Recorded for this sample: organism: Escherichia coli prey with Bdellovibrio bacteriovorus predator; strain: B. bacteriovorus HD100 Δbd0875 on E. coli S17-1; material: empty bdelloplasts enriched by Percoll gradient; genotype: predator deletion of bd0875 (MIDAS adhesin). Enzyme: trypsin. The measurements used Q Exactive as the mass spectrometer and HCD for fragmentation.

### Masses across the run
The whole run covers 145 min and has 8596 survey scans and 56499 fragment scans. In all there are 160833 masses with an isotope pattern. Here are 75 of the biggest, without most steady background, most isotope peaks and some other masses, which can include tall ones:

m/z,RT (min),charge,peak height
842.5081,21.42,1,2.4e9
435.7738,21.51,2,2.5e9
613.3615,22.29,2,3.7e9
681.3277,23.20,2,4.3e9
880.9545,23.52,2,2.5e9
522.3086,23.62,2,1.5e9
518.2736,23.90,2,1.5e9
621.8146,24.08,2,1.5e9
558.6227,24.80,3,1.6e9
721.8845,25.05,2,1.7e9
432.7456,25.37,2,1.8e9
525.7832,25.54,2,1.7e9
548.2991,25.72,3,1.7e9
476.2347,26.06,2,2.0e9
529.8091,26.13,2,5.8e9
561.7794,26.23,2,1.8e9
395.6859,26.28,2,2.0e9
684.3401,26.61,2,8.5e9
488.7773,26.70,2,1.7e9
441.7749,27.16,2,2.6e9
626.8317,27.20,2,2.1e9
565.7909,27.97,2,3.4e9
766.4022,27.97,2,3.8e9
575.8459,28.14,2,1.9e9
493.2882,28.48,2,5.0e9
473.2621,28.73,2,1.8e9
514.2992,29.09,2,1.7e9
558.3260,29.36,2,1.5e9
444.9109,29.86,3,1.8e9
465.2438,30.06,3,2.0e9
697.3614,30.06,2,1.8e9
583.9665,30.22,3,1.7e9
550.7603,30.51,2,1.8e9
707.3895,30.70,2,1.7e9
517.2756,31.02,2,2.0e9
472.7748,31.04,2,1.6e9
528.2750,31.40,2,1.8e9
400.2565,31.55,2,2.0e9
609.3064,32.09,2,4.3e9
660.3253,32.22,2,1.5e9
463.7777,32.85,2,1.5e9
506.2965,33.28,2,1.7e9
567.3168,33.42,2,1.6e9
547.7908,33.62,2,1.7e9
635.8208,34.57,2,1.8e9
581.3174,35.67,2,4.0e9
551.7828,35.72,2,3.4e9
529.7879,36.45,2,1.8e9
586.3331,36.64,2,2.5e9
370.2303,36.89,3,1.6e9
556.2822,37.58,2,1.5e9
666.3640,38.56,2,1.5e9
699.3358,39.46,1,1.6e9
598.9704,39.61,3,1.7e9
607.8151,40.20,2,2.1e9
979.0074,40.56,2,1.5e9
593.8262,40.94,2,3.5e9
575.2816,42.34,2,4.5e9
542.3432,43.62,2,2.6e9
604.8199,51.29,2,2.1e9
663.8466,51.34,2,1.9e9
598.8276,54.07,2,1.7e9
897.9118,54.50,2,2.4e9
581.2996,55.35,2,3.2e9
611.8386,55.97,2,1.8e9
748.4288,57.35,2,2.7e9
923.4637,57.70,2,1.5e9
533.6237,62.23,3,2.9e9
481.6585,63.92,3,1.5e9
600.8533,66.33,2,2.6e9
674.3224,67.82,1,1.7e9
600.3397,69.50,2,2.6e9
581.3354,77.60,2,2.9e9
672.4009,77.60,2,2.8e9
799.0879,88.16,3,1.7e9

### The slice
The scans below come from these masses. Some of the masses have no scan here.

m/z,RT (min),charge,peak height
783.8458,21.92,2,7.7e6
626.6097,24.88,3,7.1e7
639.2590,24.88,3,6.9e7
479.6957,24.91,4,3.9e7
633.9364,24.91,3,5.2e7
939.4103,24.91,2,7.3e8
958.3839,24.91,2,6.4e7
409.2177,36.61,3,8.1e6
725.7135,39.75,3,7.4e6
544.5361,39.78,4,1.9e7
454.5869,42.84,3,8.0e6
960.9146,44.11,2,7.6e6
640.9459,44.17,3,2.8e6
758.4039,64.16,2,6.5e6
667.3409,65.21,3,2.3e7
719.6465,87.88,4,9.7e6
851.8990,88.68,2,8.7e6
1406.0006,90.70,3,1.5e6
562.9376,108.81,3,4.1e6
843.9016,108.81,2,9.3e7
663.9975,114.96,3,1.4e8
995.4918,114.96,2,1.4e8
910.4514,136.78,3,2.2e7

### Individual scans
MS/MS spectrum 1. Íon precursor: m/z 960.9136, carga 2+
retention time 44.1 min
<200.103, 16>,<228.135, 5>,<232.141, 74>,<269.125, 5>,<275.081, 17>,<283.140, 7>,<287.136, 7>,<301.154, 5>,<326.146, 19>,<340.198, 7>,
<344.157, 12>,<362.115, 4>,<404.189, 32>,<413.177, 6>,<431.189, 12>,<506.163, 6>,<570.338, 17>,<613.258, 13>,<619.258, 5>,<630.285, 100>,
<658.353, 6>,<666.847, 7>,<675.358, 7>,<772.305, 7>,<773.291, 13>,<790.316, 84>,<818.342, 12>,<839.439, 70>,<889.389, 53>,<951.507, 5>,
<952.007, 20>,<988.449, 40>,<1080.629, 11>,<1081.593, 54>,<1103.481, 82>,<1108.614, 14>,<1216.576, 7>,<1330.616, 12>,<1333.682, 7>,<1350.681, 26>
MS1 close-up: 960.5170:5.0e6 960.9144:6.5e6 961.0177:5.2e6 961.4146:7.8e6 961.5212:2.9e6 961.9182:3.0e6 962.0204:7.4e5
Proposed sequence: (carb)-GVSGSC(cam)NIDVVC(cam)PEGDGR [0.90]
Fragment matches: 630.285 = y6, 790.316 = y7, 1103.481 = y10, 232.141 = y2, 889.389 = y8, 988.449 = y9, 404.189 = y4, 326.146 = b4-H2O, 275.081 = int. C(cam)N, 200.103 = b2, 613.258 = y6-NH3, 773.291 = y7-NH3, 818.342 = b8, 344.157 = b4, 1330.616 = y12, 431.189 = b5, 287.136 = b3, 772.305 = y7-H2O, 413.177 = b5-H2O, 269.125 = b3-H2O, 228.135 = int. NI, 362.115 = int. SC(cam)N

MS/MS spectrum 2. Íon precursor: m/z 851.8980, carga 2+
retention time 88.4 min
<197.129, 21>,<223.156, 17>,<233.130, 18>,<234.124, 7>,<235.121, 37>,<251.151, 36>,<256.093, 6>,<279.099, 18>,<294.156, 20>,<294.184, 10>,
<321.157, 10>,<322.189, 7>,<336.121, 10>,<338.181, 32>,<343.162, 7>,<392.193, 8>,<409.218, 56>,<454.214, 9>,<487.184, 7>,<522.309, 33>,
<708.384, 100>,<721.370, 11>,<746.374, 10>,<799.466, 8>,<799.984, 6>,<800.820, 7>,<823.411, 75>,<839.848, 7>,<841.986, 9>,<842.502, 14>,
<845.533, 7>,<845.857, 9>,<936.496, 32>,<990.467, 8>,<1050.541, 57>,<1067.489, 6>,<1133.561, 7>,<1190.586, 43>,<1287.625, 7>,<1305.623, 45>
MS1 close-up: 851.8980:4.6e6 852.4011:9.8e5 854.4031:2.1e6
Proposed sequence: GLYDGM(ox)NLDWLAYR [0.99]
Fragment matches: 708.384 = y5, 823.411 = y6, 1050.541 = y8, 409.218 = y3, 1305.623 = y11-CH4SO, 522.309 = y4, 338.181 = y2, 936.496 = y7, 279.099 = int. YD, 336.121 = int. YDG, 321.157 = y2-NH3, 392.193 = y3-NH3, 343.162 = int. NLD

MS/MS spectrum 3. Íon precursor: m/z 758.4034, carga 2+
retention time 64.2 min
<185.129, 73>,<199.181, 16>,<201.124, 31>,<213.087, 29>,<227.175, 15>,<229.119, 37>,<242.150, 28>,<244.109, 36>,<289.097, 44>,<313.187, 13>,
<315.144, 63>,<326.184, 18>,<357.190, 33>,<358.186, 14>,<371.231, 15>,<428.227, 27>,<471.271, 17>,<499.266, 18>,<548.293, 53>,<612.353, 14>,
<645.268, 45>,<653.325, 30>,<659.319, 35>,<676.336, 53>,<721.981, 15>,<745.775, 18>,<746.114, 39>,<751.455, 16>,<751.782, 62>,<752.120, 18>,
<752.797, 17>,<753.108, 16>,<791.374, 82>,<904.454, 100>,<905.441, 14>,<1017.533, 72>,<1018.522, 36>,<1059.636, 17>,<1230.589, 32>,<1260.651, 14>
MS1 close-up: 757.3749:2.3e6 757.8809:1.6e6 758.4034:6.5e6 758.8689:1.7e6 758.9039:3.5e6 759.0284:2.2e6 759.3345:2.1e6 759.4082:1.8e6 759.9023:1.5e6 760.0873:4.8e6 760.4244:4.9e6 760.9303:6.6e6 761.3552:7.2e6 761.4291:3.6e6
Proposed sequence: LAAGWLIDQC(cam)QLK [0.99]
Fragment matches: 904.454 = y7, 791.374 = y6, 185.129 = b2, 1017.533 = y8, 315.144 = int. AGW, 676.336 = y5, 548.293 = y4, 289.097 = int. QC(cam), 229.119 = int. ID, 244.109 = int. GW, 659.319 = y5-NH3, 357.190 = int. GWL, 201.124 = int. ID-CO, 242.150 = int. QL, 428.227 = int. AGWL, 499.266 = b5, 471.271 = a5, 199.181 = int. LI-CO, 227.175 = int. LI, 371.231 = y3-NH3, 1260.651 = y10, 612.353 = b6, 313.187 = b4

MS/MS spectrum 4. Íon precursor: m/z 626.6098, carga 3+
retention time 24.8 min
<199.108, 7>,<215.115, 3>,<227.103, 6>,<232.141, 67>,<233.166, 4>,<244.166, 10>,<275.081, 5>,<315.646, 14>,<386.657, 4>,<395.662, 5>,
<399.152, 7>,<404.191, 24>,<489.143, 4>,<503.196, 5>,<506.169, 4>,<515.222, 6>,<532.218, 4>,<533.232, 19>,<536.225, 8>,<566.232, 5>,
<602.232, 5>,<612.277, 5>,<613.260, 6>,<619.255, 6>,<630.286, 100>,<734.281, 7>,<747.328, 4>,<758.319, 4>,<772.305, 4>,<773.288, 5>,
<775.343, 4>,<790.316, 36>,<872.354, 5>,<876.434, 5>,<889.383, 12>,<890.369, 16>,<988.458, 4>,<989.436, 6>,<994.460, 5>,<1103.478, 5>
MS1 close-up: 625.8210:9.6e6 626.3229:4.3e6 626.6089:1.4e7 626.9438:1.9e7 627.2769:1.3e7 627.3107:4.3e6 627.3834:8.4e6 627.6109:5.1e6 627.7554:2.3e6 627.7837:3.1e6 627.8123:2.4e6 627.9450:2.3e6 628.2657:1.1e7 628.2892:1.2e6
Relative to scan 1, the neutral mass is about 43.01 Da lighter. The peaks in common include that scan's y2, y4, y6, y7, y8, y9 and y10. Moved by the same mass: scan 1's b8 to 775.343.
Proposed sequence: GVSGSC(cam)NIDVVC(cam)PEGDGR [0.90]
Fragment matches: 630.286 = y6, 232.141 = y2, 790.316 = y7, 404.191 = y4, 533.232 = y5, 890.369 = b9, 315.646 = y6^2+, 889.383 = y8, 399.152 = int. PEGD, 199.108 = int. PE-CO, 989.436 = b10, 227.103 = int. PE, 515.222 = y5-H2O, 613.260 = y6-NH3, 872.354 = b9-H2O, 275.081 = int. C(cam)N, 1103.478 = y10, 612.277 = y6-H2O, 395.662 = y7^2+, 773.288 = y7-NH3, 503.196 = int. C(cam)NID, 775.343 = b8, 386.657 = y7-H2O^2+, 758.319 = b8-NH3, 772.305 = y7-H2O, 988.458 = y9, 215.115 = y2-NH3

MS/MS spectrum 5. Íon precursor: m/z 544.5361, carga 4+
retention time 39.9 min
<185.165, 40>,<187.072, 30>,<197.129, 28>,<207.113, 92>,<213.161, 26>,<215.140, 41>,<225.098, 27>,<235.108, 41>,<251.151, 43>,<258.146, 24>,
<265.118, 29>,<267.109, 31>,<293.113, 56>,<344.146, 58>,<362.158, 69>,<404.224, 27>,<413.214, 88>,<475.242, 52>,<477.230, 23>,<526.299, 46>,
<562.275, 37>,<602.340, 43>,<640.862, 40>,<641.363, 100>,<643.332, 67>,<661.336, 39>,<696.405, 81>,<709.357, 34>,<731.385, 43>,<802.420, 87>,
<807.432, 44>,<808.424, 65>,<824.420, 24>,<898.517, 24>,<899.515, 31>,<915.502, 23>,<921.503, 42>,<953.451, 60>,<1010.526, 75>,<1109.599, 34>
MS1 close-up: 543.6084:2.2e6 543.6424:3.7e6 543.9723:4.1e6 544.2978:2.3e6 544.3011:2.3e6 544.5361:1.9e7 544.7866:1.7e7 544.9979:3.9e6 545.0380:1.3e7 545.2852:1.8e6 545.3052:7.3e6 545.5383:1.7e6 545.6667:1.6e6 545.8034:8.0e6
Proposed sequence: SHHISVYEIVGEQGLLHEK [0.99]
Fragment matches: 207.113 = y3^2+, 413.214 = y3, 696.405 = y6, 1010.526 = y9, 362.158 = b3, 643.332 = b6-H2O, 953.451 = b8, 344.146 = b3-H2O, 293.113 = int. YE, 475.242 = b4, 526.299 = y4, 807.432 = y14^2+, 251.151 = int. HI, 185.165 = int. IV-CO, 661.336 = b6, 562.275 = b5, 1109.599 = y10, 267.109 = int. HE, 187.072 = int. GE, 265.118 = int. YE-CO, 404.224 = y7-NH3^2+, 225.098 = b2, 213.161 = int. IV, 258.146 = y2-H2O, 477.230 = b8^2+

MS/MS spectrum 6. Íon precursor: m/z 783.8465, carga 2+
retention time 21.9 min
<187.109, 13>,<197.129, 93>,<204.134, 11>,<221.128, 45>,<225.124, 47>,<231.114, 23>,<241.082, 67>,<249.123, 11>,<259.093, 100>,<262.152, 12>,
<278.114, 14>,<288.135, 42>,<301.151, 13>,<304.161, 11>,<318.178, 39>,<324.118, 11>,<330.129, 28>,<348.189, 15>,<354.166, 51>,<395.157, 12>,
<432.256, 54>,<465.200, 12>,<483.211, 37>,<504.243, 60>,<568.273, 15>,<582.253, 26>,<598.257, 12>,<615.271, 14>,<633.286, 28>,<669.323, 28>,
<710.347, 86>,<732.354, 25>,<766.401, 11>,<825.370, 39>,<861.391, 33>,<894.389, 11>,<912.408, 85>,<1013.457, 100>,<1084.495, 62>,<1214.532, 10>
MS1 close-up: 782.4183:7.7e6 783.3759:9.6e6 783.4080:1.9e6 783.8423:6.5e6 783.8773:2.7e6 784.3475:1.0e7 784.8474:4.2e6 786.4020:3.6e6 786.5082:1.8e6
Proposed sequence: (pyro)-QIEEATSDYDREK [0.90]
Fragment matches: 1013.457 = y8, 259.093 = int. EE, 197.129 = a2, 710.347 = y5, 912.408 = y7, 241.082 = int. EE-H2O, 1084.495 = y9, 432.256 = y3, 354.166 = b3, 225.124 = b2, 825.370 = y6, 483.211 = b4, 330.129 = int. EEA, 465.200 = b4-H2O, 894.389 = y7-H2O
Probable second peptide in the scan: FTGANTLEVEGENGK, charge 2, m/z 783.38; its peaks: 204.134 = y2, 249.123 = b2, 318.178 = y3, 504.243 = y5, 633.286 = y6, 732.354 = y7, 861.391 = y8

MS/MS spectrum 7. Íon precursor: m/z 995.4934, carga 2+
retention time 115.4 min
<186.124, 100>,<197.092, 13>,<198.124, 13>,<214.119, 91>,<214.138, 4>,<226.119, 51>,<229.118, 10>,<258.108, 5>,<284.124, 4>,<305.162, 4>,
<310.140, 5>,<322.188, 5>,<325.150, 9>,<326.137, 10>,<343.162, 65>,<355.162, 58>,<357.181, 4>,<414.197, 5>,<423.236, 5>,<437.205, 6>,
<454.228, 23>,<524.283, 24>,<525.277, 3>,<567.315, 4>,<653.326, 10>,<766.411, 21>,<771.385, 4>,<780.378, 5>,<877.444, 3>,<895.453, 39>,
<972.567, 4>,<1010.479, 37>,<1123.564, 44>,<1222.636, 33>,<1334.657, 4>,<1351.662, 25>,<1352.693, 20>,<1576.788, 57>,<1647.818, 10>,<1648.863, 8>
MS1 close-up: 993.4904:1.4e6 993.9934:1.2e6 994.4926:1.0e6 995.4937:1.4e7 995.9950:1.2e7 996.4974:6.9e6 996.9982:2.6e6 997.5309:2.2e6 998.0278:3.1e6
Proposed sequence: NVEAPQEVIDELETTFR [0.99]
Fragment matches: 186.124 = a2, 214.119 = b2, 343.162 = b3, 355.162 = int. PQE, 1576.788 = y13, 226.119 = int. PQ, 1123.564 = y9, 895.453 = y7, 1010.479 = y8, 1222.636 = y10, 524.283 = y4, 454.228 = int. PQEV, 766.411 = y6, 198.124 = int. PQ-CO, 197.092 = b2-NH3, 326.137 = b3-NH3, 653.326 = y5, 1647.818 = y14, 229.118 = int. VE, 325.150 = b3-H2O, 414.197 = b4, 322.188 = y2, 258.108 = int. QE, 423.236 = y3, 780.378 = y13-NH3^2+, 1334.657 = y11-NH3, 567.315 = int. PQEVI, 305.162 = y2-NH3, 877.444 = y7-H2O

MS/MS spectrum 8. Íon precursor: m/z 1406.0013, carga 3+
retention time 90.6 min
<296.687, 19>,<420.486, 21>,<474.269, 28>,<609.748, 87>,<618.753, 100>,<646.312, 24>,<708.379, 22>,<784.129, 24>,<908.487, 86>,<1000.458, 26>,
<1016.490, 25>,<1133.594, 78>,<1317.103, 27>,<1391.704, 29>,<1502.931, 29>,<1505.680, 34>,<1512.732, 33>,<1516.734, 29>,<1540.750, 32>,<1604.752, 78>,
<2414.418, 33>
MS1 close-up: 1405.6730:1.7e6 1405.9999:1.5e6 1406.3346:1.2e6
Proposed sequence: RM(ox)IEAC(cam)DENTIGVVPTFGVTYTGNYEFPQPLHDALDK isolated at M+2 [0.50]; RM(ox)IEAC(cam)DENTIGVVPTFGVTYTGN(deam)YEFPQPLHDALDK isolated at M+1 [0.10]
Fragment matches (top candidate): 618.753 = b10^2+, 609.748 = b10-H2O^2+, 908.487 = y8, 1133.594 = y10, 1604.752 = b14, 1505.680 = b13, 1540.750 = b14-CH4SO, 1391.704 = y12-H2O

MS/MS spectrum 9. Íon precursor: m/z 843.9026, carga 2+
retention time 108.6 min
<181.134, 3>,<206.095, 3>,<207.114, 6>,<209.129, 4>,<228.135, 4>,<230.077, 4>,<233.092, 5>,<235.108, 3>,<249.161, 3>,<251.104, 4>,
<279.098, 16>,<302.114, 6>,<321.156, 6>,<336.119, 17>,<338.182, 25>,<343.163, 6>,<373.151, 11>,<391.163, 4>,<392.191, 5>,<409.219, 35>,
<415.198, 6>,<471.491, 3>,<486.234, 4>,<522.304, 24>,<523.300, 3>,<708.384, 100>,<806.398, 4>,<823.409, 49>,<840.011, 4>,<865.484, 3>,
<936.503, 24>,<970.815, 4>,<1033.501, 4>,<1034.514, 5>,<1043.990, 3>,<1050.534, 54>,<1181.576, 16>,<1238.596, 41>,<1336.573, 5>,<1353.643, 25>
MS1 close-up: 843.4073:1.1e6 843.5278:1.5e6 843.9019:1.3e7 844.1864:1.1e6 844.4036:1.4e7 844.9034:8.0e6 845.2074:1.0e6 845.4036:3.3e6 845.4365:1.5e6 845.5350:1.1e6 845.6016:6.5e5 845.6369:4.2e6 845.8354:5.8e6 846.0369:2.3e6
Against scan 2, the neutral mass is about 15.99 Da lighter. Shared peaks include scan 2's y2, y3, y4, y5, y6, y7 and y8.
Proposed sequence: GLYDGMNLDWLAYR [0.99]
Fragment matches: 708.384 = y5, 1050.534 = y8, 823.409 = y6, 1238.596 = y10, 409.219 = y3, 338.182 = y2, 522.304 = y4, 936.503 = y7, 336.119 = int. YDG, 1181.576 = y9, 279.098 = int. YD, 415.198 = int. LDW, 321.156 = y2-NH3, 207.114 = int. AY-CO, 343.163 = int. NLD, 302.114 = int. DW, 392.191 = y3-NH3, 228.135 = int. NL, 1033.501 = y8-NH3, 251.104 = int. YD-CO, 486.234 = int. DWLA, 235.108 = int. AY

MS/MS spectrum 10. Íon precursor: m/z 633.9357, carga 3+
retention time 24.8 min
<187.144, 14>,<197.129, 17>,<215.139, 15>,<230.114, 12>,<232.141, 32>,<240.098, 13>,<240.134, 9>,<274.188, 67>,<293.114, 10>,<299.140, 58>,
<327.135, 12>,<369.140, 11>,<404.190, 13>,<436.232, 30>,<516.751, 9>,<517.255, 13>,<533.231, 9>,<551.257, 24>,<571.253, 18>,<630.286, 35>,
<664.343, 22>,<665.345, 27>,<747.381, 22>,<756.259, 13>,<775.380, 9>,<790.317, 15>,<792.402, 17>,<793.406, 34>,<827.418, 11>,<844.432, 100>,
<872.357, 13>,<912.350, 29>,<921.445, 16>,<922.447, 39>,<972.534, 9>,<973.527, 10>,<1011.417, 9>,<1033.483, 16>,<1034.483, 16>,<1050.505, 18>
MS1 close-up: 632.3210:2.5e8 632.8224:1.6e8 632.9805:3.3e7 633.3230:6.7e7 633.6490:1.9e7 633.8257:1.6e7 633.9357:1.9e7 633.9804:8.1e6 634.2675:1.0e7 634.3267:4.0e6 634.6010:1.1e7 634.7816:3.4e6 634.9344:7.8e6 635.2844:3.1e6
Proposed sequence: GVSGSC(cam)NIDVVC(cam)PEGDGR and a sodium ion in place of a proton (+21.982 Da), position not fixed by the fragments [0.40]
Fragment matches: 630.286 = y6, 232.141 = y2, 912.350 = b9, 790.317 = y7, 404.190 = y4, 872.357 = y16^2+, 533.231 = y5, 1011.417 = b10

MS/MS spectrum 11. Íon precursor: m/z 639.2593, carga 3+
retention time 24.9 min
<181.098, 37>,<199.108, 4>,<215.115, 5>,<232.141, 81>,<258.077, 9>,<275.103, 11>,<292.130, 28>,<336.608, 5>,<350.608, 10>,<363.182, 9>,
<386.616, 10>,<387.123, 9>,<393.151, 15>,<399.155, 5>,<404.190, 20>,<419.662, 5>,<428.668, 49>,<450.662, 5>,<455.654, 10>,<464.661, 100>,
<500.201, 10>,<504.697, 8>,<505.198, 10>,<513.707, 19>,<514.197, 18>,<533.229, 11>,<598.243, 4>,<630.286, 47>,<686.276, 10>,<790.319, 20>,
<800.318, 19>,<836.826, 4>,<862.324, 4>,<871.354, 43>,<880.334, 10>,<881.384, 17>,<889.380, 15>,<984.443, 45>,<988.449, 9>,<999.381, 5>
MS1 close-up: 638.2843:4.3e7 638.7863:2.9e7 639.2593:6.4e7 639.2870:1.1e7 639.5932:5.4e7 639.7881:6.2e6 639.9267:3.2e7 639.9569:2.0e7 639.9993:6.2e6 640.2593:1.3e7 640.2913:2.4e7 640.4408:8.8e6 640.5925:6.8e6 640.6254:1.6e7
Against scan 4, the neutral mass is about 37.95 Da heavier. Shared peaks include scan 4's y2, y4, y5, y6, y7, y8 and y9.
Proposed sequence: GVSGSC(cam)NIDVVC(cam)PEGDGR, carrying a calcium ion in place of two protons (+37.947 Da) at an undetermined site [0.90]
Fragment matches: 232.141 = y2, 630.286 = y6, 790.319 = y7, 404.190 = y4, 889.380 = y8, 533.229 = y5, 880.334 = y16^2+, 988.449 = y9, 215.115 = y2-NH3, 399.155 = int. PEGD, 836.826 = y15^2+

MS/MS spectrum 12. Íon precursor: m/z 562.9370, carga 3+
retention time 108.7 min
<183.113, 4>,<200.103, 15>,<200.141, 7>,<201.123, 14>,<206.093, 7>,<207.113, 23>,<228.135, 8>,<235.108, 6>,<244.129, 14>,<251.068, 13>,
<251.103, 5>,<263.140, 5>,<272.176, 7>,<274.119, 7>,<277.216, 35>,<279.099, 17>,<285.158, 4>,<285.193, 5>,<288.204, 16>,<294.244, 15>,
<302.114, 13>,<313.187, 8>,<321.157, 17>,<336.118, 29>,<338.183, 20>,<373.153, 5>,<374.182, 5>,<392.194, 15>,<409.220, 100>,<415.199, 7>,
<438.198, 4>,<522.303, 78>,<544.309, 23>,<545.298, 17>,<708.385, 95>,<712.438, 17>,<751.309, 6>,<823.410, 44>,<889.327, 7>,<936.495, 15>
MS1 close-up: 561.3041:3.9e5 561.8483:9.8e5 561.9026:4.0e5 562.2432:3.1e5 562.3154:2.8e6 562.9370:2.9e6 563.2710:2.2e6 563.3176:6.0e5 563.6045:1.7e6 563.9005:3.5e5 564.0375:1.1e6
The same neutral mass as scan 9, in a different charge state and at about the same time. The peaks in common include scan 9's y2, y3, y4, y5, y6 and y7.
Proposed sequence: GLYDGMNLDWLAYR [0.90]
Fragment matches: 409.220 = y3, 708.385 = y5, 522.303 = y4, 823.410 = y6, 336.118 = int. YDG, 207.113 = int. AY-CO, 338.183 = y2, 321.157 = y2-NH3, 279.099 = int. YD, 392.194 = y3-NH3, 936.495 = y7, 302.114 = int. DW, 228.135 = int. NL, 200.141 = int. NL-CO, 274.119 = int. DW-CO, 415.199 = int. LDW, 751.309 = b7, 235.108 = int. AY, 251.103 = int. YD-CO

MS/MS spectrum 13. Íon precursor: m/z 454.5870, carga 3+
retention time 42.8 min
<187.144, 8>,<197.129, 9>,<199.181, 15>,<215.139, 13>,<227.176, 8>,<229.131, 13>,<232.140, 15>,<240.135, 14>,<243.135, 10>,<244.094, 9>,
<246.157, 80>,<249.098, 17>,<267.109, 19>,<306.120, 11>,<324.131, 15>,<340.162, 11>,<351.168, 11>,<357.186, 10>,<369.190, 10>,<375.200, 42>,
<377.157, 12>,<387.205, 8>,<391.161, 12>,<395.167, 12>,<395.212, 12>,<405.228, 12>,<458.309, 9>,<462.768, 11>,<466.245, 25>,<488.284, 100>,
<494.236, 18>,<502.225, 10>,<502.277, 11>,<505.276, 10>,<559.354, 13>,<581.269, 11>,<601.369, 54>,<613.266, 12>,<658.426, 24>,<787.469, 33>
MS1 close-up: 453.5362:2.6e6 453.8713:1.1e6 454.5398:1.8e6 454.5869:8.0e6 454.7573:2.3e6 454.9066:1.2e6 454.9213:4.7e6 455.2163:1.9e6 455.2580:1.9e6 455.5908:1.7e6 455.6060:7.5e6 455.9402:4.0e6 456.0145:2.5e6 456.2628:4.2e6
Proposed sequence: EKFDQLLLEAR [0.70]; EKFDQLLIEAR [0.15]
Fragment matches (top candidate): 488.284 = y4, 246.157 = y2, 601.369 = y5, 375.200 = y3, 199.181 = int. LL-CO, 240.135 = b2-H2O, 215.139 = int. LE-CO, 229.131 = y2-NH3, 391.161 = int. FDQ, 243.135 = int. LE, 357.186 = y3-H2O, 502.225 = b4-H2O, 244.094 = int. DQ, 227.176 = int. LL, 387.205 = b3-H2O

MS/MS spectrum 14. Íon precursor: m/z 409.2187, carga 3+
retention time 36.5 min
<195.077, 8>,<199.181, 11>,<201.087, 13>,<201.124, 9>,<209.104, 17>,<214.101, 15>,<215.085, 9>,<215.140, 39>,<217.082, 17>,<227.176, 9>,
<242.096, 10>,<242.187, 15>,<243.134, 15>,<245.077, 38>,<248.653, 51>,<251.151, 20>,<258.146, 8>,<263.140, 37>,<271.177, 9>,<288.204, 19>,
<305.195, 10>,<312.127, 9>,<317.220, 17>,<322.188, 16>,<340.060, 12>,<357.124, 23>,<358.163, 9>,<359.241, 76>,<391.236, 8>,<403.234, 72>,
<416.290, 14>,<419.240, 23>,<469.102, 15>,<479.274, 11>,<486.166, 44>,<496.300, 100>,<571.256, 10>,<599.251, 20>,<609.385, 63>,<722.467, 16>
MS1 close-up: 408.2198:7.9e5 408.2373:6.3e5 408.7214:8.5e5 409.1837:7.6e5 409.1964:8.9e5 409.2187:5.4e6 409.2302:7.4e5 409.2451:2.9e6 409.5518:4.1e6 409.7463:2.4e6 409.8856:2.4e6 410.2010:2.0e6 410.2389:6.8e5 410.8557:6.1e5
Proposed sequence: QMDEILHALR [0.99]
Fragment matches: 496.300 = y4, 359.241 = y3, 609.385 = y5, 248.653 = y4^2+, 486.166 = b4-H2O, 215.140 = int. EI-CO, 245.077 = int. DE, 357.124 = b3-H2O, 251.151 = int. LH, 599.251 = b5-H2O, 288.204 = y2, 209.104 = int. HA, 217.082 = int. DE-CO, 322.188 = int. LHA, 722.467 = y6, 243.134 = int. EI, 199.181 = int. IL-CO, 479.274 = y4-NH3, 305.195 = y5^2+, 242.096 = b2-H2O, 227.176 = int. IL, 358.163 = int. DEI, 271.177 = y2-NH3

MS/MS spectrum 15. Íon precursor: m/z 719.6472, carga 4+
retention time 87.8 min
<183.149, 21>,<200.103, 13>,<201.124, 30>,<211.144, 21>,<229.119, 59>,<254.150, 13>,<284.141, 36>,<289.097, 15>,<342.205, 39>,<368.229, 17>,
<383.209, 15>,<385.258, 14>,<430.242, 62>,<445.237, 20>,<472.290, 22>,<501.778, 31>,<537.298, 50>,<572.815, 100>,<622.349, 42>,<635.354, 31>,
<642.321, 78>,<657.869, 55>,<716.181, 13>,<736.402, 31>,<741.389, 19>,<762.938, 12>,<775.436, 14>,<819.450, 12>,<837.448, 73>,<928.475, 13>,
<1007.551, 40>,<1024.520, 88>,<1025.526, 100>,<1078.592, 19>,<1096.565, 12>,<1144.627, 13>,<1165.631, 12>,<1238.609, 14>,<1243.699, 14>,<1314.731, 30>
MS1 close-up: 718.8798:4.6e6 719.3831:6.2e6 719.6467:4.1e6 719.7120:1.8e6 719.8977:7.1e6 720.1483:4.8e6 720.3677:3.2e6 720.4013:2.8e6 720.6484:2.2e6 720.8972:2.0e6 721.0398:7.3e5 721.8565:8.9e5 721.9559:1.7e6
Proposed sequence: IRHPQEQLAAVAPLLC(cam)AGITTYSPLR [0.99]
Fragment matches: 572.815 = b10^2+, 837.448 = y7, 657.869 = b12^2+, 537.298 = b9^2+, 622.349 = b11^2+, 1007.551 = y9, 501.778 = b8^2+, 635.354 = y5, 736.402 = y6, 1314.731 = b12, 472.290 = y4, 183.149 = int. PL-CO, 211.144 = int. PL, 445.237 = b7^2+, 1078.592 = y10, 368.229 = y3-NH3, 289.097 = int. C(cam)AG, 1243.699 = b11, 385.258 = y3, 1144.627 = b10, 762.938 = b14^2+

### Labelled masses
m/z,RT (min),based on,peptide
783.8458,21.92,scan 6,(pyro)-QIEEATSDYDREK
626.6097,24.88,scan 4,GVSGSC(cam)NIDVVC(cam)PEGDGR
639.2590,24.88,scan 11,GVSGSC(cam)NIDVVC(cam)PEGDGR with a calcium ion in place of two protons (+37.947 Da); the site is not settled
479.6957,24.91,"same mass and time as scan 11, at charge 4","GVSGSC(cam)NIDVVC(cam)PEGDGR plus a calcium ion in place of two protons (+37.947 Da), site not determined"
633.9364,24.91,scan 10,"GVSGSC(cam)NIDVVC(cam)PEGDGR plus a sodium ion in place of a proton (+21.982 Da), site not determined (only a guess)"
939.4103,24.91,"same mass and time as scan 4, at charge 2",GVSGSC(cam)NIDVVC(cam)PEGDGR
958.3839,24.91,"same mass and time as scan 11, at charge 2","GVSGSC(cam)NIDVVC(cam)PEGDGR plus a calcium ion in place of two protons (+37.947 Da), site not determined"
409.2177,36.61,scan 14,QMDEILHALR
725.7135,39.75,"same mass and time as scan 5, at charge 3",SHHISVYEIVGEQGLLHEK
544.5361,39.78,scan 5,SHHISVYEIVGEQGLLHEK
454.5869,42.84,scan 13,EKFDQLLLEAR (I or L uncertain)
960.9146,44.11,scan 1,(carb)-GVSGSC(cam)NIDVVC(cam)PEGDGR
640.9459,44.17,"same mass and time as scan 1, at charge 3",(carb)-GVSGSC(cam)NIDVVC(cam)PEGDGR
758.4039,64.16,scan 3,LAAGWLIDQC(cam)QLK
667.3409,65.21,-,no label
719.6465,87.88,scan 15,IRHPQEQLAAVAPLLC(cam)AGITTYSPLR
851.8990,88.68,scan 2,GLYDGM(ox)NLDWLAYR
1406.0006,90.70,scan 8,RM(ox)IEAC(cam)DENTIGVVPTFGVTYTGNYEFPQPLHDALDK isolated at M+2 (uncertain)
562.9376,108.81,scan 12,GLYDGMNLDWLAYR
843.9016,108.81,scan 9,GLYDGMNLDWLAYR
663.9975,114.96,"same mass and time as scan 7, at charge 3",NVEAPQEVIDELETTFR
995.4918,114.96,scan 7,NVEAPQEVIDELETTFR
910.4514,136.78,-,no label